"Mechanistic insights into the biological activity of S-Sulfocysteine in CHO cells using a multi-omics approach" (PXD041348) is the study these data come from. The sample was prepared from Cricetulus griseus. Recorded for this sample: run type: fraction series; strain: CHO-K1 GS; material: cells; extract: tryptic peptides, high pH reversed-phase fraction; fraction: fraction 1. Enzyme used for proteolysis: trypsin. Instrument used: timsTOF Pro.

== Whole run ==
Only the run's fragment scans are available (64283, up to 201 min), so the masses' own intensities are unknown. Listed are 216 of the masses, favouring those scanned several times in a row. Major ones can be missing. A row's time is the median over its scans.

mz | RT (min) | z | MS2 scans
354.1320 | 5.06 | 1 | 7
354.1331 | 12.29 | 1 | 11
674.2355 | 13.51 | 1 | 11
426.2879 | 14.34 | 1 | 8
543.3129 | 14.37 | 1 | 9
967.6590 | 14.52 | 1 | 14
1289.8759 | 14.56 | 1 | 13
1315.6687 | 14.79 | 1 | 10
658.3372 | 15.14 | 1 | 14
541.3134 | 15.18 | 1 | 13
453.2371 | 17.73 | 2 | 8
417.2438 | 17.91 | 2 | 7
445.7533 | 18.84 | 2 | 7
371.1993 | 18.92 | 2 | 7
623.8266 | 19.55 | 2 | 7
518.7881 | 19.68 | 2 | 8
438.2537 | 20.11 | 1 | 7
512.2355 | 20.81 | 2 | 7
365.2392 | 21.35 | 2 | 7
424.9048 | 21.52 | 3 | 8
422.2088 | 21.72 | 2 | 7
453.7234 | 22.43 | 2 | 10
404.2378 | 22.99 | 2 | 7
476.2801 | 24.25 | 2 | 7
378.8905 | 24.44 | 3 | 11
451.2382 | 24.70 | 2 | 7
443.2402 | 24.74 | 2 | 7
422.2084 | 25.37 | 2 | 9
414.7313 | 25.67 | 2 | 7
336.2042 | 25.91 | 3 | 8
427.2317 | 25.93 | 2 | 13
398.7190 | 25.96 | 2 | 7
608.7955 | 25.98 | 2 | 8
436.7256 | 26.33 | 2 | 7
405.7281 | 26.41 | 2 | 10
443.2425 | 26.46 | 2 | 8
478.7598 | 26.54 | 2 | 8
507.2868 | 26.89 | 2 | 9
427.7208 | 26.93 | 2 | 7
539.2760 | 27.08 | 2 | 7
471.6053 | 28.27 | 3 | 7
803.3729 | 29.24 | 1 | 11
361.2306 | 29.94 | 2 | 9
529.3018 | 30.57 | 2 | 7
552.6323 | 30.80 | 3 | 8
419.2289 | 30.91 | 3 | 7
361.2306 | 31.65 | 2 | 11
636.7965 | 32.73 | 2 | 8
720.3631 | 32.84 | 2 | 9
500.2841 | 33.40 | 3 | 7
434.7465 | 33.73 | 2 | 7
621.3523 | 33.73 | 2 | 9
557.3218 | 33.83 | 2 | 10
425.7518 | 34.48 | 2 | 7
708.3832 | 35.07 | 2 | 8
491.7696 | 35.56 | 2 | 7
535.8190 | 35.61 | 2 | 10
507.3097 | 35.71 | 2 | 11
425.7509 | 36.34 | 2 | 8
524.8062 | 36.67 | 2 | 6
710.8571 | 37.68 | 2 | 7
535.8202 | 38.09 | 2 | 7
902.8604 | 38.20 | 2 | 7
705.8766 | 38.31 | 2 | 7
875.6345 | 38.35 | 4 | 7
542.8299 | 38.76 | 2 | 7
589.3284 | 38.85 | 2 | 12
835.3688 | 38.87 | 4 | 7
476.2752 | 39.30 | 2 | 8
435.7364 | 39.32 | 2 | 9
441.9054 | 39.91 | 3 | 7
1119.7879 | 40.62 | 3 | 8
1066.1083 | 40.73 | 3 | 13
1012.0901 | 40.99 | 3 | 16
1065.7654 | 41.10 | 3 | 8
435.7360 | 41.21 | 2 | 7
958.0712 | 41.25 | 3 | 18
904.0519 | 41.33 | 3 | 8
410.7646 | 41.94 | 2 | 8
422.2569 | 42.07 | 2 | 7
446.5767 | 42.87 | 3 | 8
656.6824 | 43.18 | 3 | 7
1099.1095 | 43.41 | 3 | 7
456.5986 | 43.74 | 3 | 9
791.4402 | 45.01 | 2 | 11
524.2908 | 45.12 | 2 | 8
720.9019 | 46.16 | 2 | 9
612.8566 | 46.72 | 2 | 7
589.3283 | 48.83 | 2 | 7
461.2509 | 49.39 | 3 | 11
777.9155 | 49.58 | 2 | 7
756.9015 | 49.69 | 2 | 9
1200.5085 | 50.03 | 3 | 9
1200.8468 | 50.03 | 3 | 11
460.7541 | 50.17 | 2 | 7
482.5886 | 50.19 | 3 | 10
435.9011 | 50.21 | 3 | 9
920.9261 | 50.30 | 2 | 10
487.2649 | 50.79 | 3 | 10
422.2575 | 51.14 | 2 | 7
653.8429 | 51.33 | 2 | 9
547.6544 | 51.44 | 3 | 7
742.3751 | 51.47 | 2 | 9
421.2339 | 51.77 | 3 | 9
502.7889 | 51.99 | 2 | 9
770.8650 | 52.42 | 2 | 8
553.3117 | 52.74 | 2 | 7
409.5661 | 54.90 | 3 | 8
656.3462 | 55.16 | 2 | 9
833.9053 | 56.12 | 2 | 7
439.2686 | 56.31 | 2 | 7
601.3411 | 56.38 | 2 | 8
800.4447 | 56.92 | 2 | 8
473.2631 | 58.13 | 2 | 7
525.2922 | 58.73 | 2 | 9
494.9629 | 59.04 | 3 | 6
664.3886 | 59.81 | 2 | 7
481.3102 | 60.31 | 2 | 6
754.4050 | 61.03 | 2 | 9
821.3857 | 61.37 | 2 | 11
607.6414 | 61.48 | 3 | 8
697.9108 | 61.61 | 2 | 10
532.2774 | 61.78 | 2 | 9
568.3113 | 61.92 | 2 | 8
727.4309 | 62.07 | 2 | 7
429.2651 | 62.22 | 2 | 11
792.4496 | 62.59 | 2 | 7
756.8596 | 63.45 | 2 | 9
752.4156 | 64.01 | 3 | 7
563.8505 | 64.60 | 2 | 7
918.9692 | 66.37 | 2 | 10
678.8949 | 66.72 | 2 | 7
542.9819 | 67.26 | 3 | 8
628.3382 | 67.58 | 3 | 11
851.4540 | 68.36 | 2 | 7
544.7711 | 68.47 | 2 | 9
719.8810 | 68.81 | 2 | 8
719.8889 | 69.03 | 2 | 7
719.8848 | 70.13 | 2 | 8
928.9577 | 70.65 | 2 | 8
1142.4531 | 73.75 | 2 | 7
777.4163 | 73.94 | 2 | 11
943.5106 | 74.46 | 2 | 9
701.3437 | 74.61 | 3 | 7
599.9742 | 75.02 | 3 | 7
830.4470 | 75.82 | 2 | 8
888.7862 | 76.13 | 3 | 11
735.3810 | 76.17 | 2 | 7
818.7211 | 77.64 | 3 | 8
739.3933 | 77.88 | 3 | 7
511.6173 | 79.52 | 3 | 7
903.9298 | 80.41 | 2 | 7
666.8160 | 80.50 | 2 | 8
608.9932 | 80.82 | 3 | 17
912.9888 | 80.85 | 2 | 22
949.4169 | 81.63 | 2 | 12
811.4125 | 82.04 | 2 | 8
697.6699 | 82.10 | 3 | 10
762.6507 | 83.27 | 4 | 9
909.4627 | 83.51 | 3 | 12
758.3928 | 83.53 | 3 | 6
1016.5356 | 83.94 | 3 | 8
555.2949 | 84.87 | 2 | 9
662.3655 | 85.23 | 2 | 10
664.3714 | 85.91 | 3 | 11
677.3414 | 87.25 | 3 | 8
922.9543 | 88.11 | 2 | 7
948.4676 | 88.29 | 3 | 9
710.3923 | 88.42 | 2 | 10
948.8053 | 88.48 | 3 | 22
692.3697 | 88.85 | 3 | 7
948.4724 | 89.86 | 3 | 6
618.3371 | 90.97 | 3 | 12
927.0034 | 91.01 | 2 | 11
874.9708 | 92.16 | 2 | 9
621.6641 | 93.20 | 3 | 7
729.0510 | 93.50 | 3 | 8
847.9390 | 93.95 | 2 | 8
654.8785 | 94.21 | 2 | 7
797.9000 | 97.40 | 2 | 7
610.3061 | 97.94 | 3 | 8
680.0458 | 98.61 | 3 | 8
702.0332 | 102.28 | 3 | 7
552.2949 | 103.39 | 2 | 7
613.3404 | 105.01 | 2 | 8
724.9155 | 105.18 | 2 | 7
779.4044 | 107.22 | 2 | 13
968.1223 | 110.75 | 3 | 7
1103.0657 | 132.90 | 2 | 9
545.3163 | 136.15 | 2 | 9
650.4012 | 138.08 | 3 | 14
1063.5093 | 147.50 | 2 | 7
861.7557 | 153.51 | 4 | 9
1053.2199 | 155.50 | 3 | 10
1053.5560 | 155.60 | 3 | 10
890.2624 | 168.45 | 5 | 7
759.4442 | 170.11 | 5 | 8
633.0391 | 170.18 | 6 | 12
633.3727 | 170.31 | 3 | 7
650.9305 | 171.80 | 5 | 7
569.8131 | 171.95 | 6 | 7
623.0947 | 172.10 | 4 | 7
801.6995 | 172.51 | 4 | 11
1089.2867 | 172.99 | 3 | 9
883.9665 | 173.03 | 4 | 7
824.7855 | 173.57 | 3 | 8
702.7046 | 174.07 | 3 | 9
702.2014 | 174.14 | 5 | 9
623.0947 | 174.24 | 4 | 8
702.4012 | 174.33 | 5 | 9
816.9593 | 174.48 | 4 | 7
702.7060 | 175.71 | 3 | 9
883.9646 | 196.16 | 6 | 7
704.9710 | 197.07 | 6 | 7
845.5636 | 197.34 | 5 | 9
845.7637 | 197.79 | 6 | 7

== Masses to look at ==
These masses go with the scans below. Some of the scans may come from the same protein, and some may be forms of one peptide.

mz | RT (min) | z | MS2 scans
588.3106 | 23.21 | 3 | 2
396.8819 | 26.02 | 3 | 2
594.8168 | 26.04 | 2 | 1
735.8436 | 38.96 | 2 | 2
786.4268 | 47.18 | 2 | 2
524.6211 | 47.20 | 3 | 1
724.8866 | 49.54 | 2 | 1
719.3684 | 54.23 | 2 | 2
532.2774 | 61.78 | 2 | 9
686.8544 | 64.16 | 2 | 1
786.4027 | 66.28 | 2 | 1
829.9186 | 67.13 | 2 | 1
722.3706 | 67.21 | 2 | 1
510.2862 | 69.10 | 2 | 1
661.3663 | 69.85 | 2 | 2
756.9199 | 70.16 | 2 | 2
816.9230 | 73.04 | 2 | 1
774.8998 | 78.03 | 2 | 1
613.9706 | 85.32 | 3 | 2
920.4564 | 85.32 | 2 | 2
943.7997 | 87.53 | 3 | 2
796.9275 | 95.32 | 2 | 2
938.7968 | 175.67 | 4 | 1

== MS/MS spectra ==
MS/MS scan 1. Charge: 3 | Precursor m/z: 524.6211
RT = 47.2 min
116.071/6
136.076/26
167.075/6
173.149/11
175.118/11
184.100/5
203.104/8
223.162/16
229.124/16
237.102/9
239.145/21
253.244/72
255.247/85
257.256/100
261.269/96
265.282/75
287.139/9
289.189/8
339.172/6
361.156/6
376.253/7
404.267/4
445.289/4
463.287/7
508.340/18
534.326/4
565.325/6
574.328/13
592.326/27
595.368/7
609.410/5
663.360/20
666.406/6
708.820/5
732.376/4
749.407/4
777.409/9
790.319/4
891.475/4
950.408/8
Call: [TMTpro]-ASEANEASGK[TMTpro] (near certain)
From: D-beta-hydroxybutyrate dehydrogenase, mitochondrial (Bdh1, G3GSJ7)
Matched peaks: 508.34 = y2 | 595.37 = y3 | 666.41 = y4 | 376.25 = b1 | 463.29 = b2 | 592.33 = b3 | 663.36 = b4 | 777.41 = b5 | 289.19 = y3-H2O(2+) | 891.48 = y6-H2O | 749.41 = a5

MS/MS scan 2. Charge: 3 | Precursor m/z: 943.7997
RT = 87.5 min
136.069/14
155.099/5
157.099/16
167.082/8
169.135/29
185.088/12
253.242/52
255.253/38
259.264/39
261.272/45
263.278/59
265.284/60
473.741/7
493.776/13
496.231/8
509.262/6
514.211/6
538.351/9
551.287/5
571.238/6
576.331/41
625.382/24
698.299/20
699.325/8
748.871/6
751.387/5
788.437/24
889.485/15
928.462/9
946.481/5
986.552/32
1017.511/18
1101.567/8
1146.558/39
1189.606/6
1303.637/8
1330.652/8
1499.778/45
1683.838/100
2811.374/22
Call: [TMTpro]-EAAPDTGAEPSPVDSDPTYSSK[TMTpro] (near certain)
From: Cell cycle and apoptosis regulator protein 2 isoform X2 (Ccar2, A0A9J7F066)
Matched peaks: 538.35 = y2 | 625.38 = y3 | 788.44 = y4 | 889.49 = y5 | 986.55 = y6 | 493.78 = y6(2+) | 1101.57 = y7 | 551.29 = y7(2+) | 1303.64 = y9 | 1499.78 = y11 | 1683.84 = y13 | 576.33 = b3 | 946.48 = b7 | 1017.51 = b8 | 1146.56 = b9 | 1330.65 = b11 | 928.46 = b7-H2O | 514.21 = internal PVDSD | 571.24 = internal PDTGAE

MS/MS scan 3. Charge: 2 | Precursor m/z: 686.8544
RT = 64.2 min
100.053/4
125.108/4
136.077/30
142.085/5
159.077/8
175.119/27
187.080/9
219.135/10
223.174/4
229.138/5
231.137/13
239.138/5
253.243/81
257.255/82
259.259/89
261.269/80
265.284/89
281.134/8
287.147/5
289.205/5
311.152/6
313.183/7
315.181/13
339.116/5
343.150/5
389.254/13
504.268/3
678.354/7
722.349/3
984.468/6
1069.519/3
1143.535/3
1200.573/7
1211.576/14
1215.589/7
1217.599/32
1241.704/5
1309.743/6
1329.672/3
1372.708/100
Call: [TMTpro]-TNYGEDLTR (toss-up)
From: Reticulocalbin-3 (A0A8C2LGE9), if the peptide is right
Matched peaks: 175.12 = y1 | 389.25 = y3 | 504.27 = y4 | 984.47 = b6 | 678.35 = p-NH3(2+) | 1372.71 = p | 136.08 = Imm-Y

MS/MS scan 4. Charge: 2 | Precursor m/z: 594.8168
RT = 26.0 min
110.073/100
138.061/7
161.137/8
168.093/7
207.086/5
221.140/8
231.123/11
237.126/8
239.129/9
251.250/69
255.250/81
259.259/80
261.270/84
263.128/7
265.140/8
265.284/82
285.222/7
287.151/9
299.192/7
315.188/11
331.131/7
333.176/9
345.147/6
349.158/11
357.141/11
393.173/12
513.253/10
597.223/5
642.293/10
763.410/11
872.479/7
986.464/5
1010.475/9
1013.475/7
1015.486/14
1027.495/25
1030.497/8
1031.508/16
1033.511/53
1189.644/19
Call: [TMTpro]-LEESHNR (near certain)
From: Cell cycle and apoptosis regulator protein 2 isoform X2 (Ccar2, A0A9J7F066)
Matched peaks: 513.25 = y4 | 642.29 = y5 | 763.41 = b4 | 110.07 = Imm-H

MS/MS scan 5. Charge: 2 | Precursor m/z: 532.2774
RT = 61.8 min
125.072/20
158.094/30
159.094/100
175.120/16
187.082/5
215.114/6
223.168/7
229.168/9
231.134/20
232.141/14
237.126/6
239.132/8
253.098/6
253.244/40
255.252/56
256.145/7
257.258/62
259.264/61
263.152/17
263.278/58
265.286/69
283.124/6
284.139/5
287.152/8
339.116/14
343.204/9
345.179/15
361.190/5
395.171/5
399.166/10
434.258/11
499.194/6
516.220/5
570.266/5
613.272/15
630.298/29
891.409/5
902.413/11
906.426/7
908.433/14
Call: [TMTpro]-SHSSEGR (toss-up)
From: Protein ECT2-like protein (H671_1g2149, A0A061INI9), if the peptide is right
Matched peaks: 175.12 = y1 | 232.14 = y2 | 361.19 = y3 | 158.09 = y1-NH3 | 215.11 = y2-NH3

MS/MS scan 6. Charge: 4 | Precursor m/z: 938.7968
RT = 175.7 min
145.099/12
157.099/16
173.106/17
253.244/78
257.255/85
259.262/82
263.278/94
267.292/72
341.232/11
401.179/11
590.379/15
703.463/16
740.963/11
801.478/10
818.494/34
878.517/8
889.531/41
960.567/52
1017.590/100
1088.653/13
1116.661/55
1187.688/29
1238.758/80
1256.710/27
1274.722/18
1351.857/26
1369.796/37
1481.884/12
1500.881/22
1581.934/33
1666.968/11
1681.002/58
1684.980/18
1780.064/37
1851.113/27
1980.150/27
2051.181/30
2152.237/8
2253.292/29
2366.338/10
Call: unidentified

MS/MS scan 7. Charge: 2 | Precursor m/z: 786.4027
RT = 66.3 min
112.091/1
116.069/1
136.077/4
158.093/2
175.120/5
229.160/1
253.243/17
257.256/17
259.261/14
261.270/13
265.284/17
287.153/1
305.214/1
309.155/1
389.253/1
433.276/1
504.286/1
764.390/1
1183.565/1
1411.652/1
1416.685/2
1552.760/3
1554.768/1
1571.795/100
Call: [TMTpro]-QATNYGEDLTR (very likely)
From: Reticulocalbin-3 (A0A8C2LGE9)
Matched peaks: 175.12 = y1 | 389.25 = y3 | 504.29 = y4 | 433.28 = b1 | 1183.57 = b8 | 158.09 = y1-NH3 | 136.08 = Imm-Y | 305.21 = whole tag

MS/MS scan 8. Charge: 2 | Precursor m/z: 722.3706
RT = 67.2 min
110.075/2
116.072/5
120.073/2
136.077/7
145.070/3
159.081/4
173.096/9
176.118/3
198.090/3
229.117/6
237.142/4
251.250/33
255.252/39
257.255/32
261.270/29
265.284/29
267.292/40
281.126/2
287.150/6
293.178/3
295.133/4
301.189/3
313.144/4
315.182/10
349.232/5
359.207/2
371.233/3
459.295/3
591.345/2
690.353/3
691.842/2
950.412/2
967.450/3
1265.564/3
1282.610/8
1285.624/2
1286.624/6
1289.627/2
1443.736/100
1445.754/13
Call: [TMTpro]-ATNYGEDLTR (toss-up)
From: Reticulocalbin-3 (A0A8C2LGE9), if the peptide is right
Matched peaks: 690.35 = y6 | 967.45 = y8 | 591.35 = b3 | 371.23 = y3-H2O | 950.41 = y8-NH3 | 459.30 = b2-H2O | 1443.74 = p | 136.08 = Imm-Y

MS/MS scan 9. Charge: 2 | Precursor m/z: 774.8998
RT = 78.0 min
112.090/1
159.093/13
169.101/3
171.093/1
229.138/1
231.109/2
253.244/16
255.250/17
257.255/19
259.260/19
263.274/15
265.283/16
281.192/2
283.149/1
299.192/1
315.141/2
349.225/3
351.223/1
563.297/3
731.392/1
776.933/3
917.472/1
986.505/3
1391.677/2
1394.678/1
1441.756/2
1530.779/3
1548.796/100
Call: [TMTpro]-EEPAWVQTER (likely)
From: Reticulocalbin-3 (A0A8C2LGE9), if the peptide is right
Matched peaks: 986.51 = y8 | 563.30 = b2 | 731.39 = b4 | 917.47 = b5 | 1548.80 = p | 159.09 = Imm-W

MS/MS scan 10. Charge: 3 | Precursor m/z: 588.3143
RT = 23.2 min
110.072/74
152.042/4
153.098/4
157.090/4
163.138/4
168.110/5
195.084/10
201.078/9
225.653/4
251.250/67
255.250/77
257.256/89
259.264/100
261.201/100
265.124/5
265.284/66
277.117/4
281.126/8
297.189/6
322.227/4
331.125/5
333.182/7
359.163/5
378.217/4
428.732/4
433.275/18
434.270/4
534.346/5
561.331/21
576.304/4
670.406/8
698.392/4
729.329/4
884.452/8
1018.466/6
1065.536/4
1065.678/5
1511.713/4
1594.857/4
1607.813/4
Call: [TMTpro]-QQHGEANK[TMTpro]EN (likely)
From: Pre-mRNA-splicing factor SPF27 (Bcas2, A0A061IM09), if the peptide is right
Matched peaks: 1065.54 = y7 | 433.28 = b1 | 561.33 = b2 | 698.39 = b3 | 378.22 = b4(2+) | 884.45 = b5 | 670.41 = a3 | 110.07 = Imm-H

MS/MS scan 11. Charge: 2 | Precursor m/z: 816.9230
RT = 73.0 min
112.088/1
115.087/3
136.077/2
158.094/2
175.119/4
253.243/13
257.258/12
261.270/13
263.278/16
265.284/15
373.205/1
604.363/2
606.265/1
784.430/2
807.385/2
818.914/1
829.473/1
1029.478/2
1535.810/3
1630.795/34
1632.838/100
Call: [TMTpro]-AVEPQLEEEER (very likely)
From: Phospholipid transfer protein (Pltp, G3H8V4)
Matched peaks: 175.12 = y1 | 1029.48 = y8 | 604.36 = b3 | 829.47 = b5 | 158.09 = y1-NH3 | 1632.84 = p | 112.09 = Imm-R-NH3

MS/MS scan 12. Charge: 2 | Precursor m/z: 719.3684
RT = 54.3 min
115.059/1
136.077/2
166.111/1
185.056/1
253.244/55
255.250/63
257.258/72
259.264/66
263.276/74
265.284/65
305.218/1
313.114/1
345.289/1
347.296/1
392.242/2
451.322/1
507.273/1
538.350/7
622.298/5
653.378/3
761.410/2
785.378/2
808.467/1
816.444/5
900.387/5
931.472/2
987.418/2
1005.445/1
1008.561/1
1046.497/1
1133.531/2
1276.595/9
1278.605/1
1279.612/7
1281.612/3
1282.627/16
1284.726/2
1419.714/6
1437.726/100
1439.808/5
Call: [TMTpro]-SDDYDSK[TMTpro] (very likely)
From: Cell cycle and apoptosis regulator protein 2 isoform X2 (Ccar2, A0A9J7F066)
Matched peaks: 451.32 = y1 | 538.35 = y2 | 653.38 = y3 | 816.44 = y4 | 931.47 = y5 | 1046.50 = y6 | 392.24 = b1 | 507.27 = b2 | 622.30 = b3 | 785.38 = b4 | 900.39 = b5 | 987.42 = b6 | 1437.73 = p | 136.08 = Imm-Y

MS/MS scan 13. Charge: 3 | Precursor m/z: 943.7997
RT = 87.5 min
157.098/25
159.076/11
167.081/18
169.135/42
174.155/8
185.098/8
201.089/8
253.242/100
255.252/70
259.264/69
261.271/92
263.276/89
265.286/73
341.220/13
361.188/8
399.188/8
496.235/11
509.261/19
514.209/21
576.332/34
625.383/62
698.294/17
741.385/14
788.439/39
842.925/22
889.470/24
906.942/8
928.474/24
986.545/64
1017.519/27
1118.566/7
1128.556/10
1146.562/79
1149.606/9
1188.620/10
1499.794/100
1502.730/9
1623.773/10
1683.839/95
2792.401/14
Same precursor as scan 2 and at about the same time. The peaks in common include that scan's b3, b8, b9, y3, y4, y6 and y13.
Call: [TMTpro]-EAAPDTGAEPSPVDSDPTYSSK[TMTpro] (very likely)
From: Cell cycle and apoptosis regulator protein 2 isoform X2 (Ccar2, A0A9J7F066)
Matched peaks: 625.38 = y3 | 788.44 = y4 | 986.55 = y6 | 1188.62 = y8 | 1683.84 = y13 | 906.94 = y14(2+) | 576.33 = b3 | 889.47 = b6 | 1017.52 = b8 | 1146.56 = b9 | 741.39 = y11-H2O(2+) | 928.47 = b7-H2O | 1128.56 = b9-H2O | 1623.77 = b14-H2O | 1118.57 = a9 | 399.19 = internal SPVD

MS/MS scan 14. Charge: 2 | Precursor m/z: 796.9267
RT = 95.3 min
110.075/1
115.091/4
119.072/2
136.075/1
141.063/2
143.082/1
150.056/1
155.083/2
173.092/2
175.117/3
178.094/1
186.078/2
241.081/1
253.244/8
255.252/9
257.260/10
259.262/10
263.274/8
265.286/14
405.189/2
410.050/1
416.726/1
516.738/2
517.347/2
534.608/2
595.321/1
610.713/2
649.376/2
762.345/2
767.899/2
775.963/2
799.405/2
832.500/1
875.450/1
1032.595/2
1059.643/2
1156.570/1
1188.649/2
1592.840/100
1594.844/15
Call: [TMTpro]-EAAAALVEEETR (very likely)
From: Pre-mRNA-splicing factor SPF27 (Bcas2, A0A061IM09)
Matched peaks: 175.12 = y1 | 875.45 = y7 | 1188.65 = b9 | 1592.84 = p

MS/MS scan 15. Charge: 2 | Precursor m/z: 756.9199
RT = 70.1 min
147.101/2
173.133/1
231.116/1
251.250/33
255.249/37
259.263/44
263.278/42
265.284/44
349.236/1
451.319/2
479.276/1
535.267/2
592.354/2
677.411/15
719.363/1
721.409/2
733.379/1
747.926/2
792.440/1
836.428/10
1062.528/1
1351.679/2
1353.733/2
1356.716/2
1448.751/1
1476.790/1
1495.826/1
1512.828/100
Call: [TMTpro]-SSLEDPEK[TMTpro] (very likely)
From: D-beta-hydroxybutyrate dehydrogenase, mitochondrial (Bdh1, G3GSJ7)
Matched peaks: 451.32 = y1 | 677.41 = y3 | 792.44 = y4 | 479.28 = b2 | 592.35 = b3 | 721.41 = b4 | 836.43 = b5 | 1062.53 = b7 | 747.93 = p-H2O(2+) | 1512.83 = p

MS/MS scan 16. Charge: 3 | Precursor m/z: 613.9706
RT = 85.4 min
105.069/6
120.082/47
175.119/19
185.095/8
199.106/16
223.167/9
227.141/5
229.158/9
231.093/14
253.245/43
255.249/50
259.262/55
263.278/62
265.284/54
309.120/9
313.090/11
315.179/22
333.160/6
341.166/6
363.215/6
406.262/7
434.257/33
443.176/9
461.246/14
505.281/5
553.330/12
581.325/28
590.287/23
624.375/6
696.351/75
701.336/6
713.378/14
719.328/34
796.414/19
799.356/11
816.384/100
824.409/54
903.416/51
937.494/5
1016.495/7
Call: [TMTpro]-EFDQLSPEESQAR (near certain)
From: Reticulocalbin-3 (A0A8C2LGE9)
Matched peaks: 175.12 = y1 | 461.25 = y4 | 590.29 = y5 | 719.33 = y6 | 816.38 = y7 | 903.42 = y8 | 1016.50 = y9 | 434.26 = b1 | 581.33 = b2 | 696.35 = b3 | 824.41 = b4 | 937.49 = b5 | 799.36 = y7-NH3 | 406.26 = a1 | 553.33 = a2 | 796.41 = a4 | 443.18 = internal SPEE | 120.08 = Imm-F

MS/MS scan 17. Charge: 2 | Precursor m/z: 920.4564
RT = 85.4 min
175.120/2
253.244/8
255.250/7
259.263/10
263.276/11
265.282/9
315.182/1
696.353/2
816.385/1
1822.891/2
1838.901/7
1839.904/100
The same neutral mass as scan 16, in a different charge state and at about the same time. The peaks in common include that scan's b3, y1 and y7.
Call: [TMTpro]-EFDQLSPEESQAR (very likely)
From: Reticulocalbin-3 (A0A8C2LGE9)
Matched peaks: 175.12 = y1 | 816.39 = y7 | 696.35 = b3 | 1839.90 = p

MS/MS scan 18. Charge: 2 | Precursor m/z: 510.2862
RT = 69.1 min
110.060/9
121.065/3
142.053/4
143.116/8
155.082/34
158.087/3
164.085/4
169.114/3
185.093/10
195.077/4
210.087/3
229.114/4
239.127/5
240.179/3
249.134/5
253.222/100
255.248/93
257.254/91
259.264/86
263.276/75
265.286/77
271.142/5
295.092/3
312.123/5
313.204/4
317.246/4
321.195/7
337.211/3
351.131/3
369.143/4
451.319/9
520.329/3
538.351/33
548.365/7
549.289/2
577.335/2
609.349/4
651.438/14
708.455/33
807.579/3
Call: [Acetyl]-GDPGLSK[TMTpro] (very likely)
From: Ubiquitin-like modifier-activating enzyme ATG7 (LOC100754902, A0A8C2MDS4)
Matched peaks: 451.32 = y1 | 538.35 = y2 | 651.44 = y3 | 708.46 = y4 | 312.12 = b3 | 369.14 = b4 | 351.13 = b4-H2O

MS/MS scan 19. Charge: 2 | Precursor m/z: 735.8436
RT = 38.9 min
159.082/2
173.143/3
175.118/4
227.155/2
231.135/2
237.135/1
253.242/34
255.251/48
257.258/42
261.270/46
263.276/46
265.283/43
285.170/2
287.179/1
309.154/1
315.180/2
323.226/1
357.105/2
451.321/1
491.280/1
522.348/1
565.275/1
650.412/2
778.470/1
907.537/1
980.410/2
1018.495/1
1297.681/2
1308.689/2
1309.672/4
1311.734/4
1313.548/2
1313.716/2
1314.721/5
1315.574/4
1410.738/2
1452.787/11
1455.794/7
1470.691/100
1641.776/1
Call: [TMTpro]-ADQDGDSMATR (long shot)
From: Reticulocalbin-3 (A0A8C2LGE9), if the peptide is right
Matched peaks: 175.12 = y1 | 565.28 = y5 | 980.41 = y9 | 491.28 = b2 | 1470.69 = p

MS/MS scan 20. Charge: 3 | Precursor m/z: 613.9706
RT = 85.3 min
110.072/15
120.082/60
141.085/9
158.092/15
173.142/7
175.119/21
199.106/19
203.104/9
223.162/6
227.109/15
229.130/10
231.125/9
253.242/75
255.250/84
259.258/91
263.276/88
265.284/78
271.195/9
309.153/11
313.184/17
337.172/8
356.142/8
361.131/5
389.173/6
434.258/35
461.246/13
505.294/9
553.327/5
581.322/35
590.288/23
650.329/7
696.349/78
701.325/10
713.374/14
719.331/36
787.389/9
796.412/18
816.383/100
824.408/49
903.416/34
The same precursor as scan 16 and at about the same time. The peaks in common include that scan's b3, b4, y1, y4, y5, y6, y7 and y8.
Call: [TMTpro]-EFDQLSPEESQAR (near certain)
From: Reticulocalbin-3 (A0A8C2LGE9)
Matched peaks: 175.12 = y1 | 461.25 = y4 | 231.13 = y4(2+) | 590.29 = y5 | 719.33 = y6 | 816.38 = y7 | 903.42 = y8 | 434.26 = b1 | 581.32 = b2 | 696.35 = b3 | 824.41 = b4 | 158.09 = y1-NH3 | 229.13 = y2-NH3 | 701.33 = y6-H2O | 553.33 = a2 | 796.41 = a4 | 356.14 = internal PEE | 120.08 = Imm-F

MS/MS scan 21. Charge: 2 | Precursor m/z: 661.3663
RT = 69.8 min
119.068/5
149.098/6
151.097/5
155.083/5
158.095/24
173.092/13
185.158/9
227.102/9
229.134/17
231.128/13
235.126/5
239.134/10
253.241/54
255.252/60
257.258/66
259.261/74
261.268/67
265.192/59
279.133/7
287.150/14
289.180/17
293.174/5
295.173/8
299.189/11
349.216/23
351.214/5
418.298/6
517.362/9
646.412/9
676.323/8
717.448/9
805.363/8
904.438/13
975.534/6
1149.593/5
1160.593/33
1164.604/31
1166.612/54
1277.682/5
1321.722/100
Call: [TMTpro]-LVEAEETAR (very likely)
From: Cell cycle and apoptosis regulator protein 2 isoform X2 (Ccar2, A0A9J7F066)
Matched peaks: 676.32 = y6 | 805.36 = y7 | 904.44 = y8 | 418.30 = b1 | 517.36 = b2 | 646.41 = b3 | 717.45 = b4 | 975.53 = b6 | 158.10 = y1-NH3 | 229.13 = y2-NH3 | 1321.72 = p

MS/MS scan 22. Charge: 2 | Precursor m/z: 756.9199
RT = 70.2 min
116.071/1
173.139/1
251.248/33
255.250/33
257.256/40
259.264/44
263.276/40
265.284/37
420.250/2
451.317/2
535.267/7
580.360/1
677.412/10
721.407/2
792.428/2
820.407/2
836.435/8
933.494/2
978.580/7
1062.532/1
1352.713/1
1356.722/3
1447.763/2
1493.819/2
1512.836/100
The same precursor as scan 15 and at about the same time. Shared peaks include that scan's b4, b5, b7, y1, y3 and y4.
Call: [TMTpro]-SSLEDPEK[TMTpro] (likely) or [TMTpro]-DDPSTIEK[TMTpro] (long shot)
The fragments do not clearly separate these candidates.
From: D-beta-hydroxybutyrate dehydrogenase, mitochondrial (Bdh1, G3GSJ7), if the peptide is right
Matched peaks (top candidate): 451.32 = y1 | 580.36 = y2 | 677.41 = y3 | 792.43 = y4 | 721.41 = b4 | 836.44 = b5 | 933.49 = b6 | 1062.53 = b7 | 1512.84 = p

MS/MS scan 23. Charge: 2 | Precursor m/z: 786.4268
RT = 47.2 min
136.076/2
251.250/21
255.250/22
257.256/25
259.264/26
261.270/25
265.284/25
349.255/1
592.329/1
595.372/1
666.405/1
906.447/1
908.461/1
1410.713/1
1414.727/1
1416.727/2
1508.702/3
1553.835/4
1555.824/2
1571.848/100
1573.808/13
The same neutral mass as scan 1, at another charge and at about the same time. The peaks in common include that scan's b3, y3 and y4.
Call: [TMTpro]-ASEANEASGK[TMTpro] (likely)
From: D-beta-hydroxybutyrate dehydrogenase, mitochondrial (Bdh1, G3GSJ7), if the peptide is right
Matched peaks: 595.37 = y3 | 666.41 = y4 | 592.33 = b3 | 906.45 = b6 | 1571.85 = p

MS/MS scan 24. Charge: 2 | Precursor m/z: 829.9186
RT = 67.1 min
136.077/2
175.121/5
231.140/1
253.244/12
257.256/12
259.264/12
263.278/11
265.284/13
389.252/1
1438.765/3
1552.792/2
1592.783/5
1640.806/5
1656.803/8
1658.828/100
Call: [TMTpro]-SQATNYGEDLTR (toss-up)
From: Reticulocalbin-3 (A0A8C2LGE9), if the peptide is right
Matched peaks: 175.12 = y1 | 389.25 = y3 | 1658.83 = p | 136.08 = Imm-Y

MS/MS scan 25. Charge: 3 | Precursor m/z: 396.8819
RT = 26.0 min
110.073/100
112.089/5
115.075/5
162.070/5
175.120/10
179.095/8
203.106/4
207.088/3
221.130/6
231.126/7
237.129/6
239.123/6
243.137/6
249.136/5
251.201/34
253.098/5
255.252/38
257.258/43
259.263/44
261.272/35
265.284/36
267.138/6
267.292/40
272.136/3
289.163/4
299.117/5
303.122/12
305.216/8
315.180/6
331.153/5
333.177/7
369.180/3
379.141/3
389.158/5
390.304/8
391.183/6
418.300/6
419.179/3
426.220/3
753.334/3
Call: [TMTpro]-LEESHNR (very likely)
From: Cell cycle and apoptosis regulator protein 2 isoform X2 (Ccar2, A0A9J7F066)
Matched peaks: 175.12 = y1 | 289.16 = y2 | 426.22 = y3 | 418.30 = b1 | 272.14 = y2-NH3 | 753.33 = y6-H2O | 390.30 = a1 | 110.07 = Imm-H | 305.22 = whole tag

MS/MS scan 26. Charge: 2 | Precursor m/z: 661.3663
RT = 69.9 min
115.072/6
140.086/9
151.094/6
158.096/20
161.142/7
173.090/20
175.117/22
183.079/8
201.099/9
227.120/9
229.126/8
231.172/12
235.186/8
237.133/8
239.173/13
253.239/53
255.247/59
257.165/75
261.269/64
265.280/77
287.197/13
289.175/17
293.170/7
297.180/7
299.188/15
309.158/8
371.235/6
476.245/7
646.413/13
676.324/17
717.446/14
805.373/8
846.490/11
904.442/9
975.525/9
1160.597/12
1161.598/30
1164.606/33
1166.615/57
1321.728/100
Same precursor as scan 21 and at about the same time. The peaks in common include that scan's b3, b4, b6, y6, y7 and y8.
Call: [TMTpro]-LVEAEETAR (very likely)
From: Cell cycle and apoptosis regulator protein 2 isoform X2 (Ccar2, A0A9J7F066)
Matched peaks: 175.12 = y1 | 476.25 = y4 | 676.32 = y6 | 805.37 = y7 | 904.44 = y8 | 646.41 = b3 | 717.45 = b4 | 846.49 = b5 | 975.53 = b6 | 229.13 = y2-NH3 | 1321.73 = p

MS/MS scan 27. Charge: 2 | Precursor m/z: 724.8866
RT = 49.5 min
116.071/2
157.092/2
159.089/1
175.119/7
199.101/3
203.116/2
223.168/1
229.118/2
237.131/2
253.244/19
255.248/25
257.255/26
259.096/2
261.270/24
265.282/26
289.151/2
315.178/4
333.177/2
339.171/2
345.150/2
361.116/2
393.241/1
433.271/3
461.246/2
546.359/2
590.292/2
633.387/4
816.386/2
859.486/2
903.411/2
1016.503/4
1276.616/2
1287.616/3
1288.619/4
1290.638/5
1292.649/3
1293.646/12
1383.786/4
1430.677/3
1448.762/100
Against scan 16, the neutral mass is about 391.13 Da lighter. Shared peaks include that scan's y1, y4, y5, y7, y8 and y9. Shifted by that mass: scan 16's b4 to 433.27 (b1 here), b5 to 546.36 (b2 here).
Call: [TMTpro]-QLSPEESQAR (very likely)
From: Reticulocalbin-3 (A0A8C2LGE9)
Matched peaks: 175.12 = y1 | 461.25 = y4 | 590.29 = y5 | 816.39 = y7 | 903.41 = y8 | 1016.50 = y9 | 433.27 = b1 | 546.36 = b2 | 633.39 = b3 | 859.49 = b5 | 1448.76 = p

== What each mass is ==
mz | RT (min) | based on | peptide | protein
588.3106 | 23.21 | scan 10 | [TMTpro]-QQHGEANK[TMTpro]EN (uncertain) | Bcas2, if the peptide is right
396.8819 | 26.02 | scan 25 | [TMTpro]-LEESHNR | Ccar2
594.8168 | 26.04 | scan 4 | [TMTpro]-LEESHNR | Ccar2
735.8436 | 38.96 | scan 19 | [TMTpro]-ADQDGDSMATR (only a guess) | Reticulocalbin-3 (A0A8C2LGE9), if the peptide is right
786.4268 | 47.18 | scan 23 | [TMTpro]-ASEANEASGK[TMTpro] (uncertain) | Bdh1, if the peptide is right
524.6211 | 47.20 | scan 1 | [TMTpro]-ASEANEASGK[TMTpro] | Bdh1
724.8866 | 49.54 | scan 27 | [TMTpro]-QLSPEESQAR | Reticulocalbin-3 (A0A8C2LGE9)
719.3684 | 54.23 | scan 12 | [TMTpro]-SDDYDSK[TMTpro] | Ccar2
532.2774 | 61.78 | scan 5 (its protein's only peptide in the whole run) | [TMTpro]-SHSSEGR (uncertain) | Protein ECT2-like protein (A0A061INI9), if the peptide is right (rests on one peptide)
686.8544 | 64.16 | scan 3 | [TMTpro]-TNYGEDLTR (only a guess) | Reticulocalbin-3 (A0A8C2LGE9), if the peptide is right
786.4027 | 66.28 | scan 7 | [TMTpro]-QATNYGEDLTR | Reticulocalbin-3 (A0A8C2LGE9)
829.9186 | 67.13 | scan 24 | [TMTpro]-SQATNYGEDLTR (uncertain) | Reticulocalbin-3 (A0A8C2LGE9), if the peptide is right
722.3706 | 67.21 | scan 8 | [TMTpro]-ATNYGEDLTR (uncertain) | Reticulocalbin-3 (A0A8C2LGE9), if the peptide is right
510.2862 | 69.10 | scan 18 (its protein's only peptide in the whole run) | [Acetyl]-GDPGLSK[TMTpro] | Ubiquitin-like modifier-activating enzyme ATG7 (A0A8C2MDS4) (rests on one peptide)
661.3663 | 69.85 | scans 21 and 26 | [TMTpro]-LVEAEETAR | Ccar2
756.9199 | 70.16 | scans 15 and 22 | [TMTpro]-SSLEDPEK[TMTpro] | Bdh1
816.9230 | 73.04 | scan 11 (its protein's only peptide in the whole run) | [TMTpro]-AVEPQLEEEER | Pltp (rests on one peptide)
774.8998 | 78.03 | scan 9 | [TMTpro]-EEPAWVQTER (uncertain) | Reticulocalbin-3 (A0A8C2LGE9), if the peptide is right
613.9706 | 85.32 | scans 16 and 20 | [TMTpro]-EFDQLSPEESQAR | Reticulocalbin-3 (A0A8C2LGE9)
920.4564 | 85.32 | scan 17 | [TMTpro]-EFDQLSPEESQAR | Reticulocalbin-3 (A0A8C2LGE9)
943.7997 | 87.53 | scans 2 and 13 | [TMTpro]-EAAPDTGAEPSPVDSDPTYSSK[TMTpro] | Ccar2
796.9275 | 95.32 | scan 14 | [TMTpro]-EAAAALVEEETR | Bcas2
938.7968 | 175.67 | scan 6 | unknown | -

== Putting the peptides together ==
- Scans 1 and 15: 2 peptides of D-beta-hydroxybutyrate dehydrogenase, mitochondrial (Bdh1, G3GSJ7). These scans cover residues 47-56 and 129-136 of its 343 residues. Scans 22 and 23 may belong here too.
- Scans 2, 4, 12, 13, 21, 25 and 26: 4 peptides of Cell cycle and apoptosis regulator protein 2 isoform X2 (Ccar2, A0A9J7F066). These scans cover residues 239-245, 332-353, 877-883 and 905-913 of its 960 residues.
- Scans 7, 16, 17, 20 and 27: 3 peptides of Reticulocalbin-3 (A0A8C2LGE9). These scans cover residues 67-79 and 313-323 of its 328 residues. Scans 3, 8, 9, 19 and 24 may belong here too.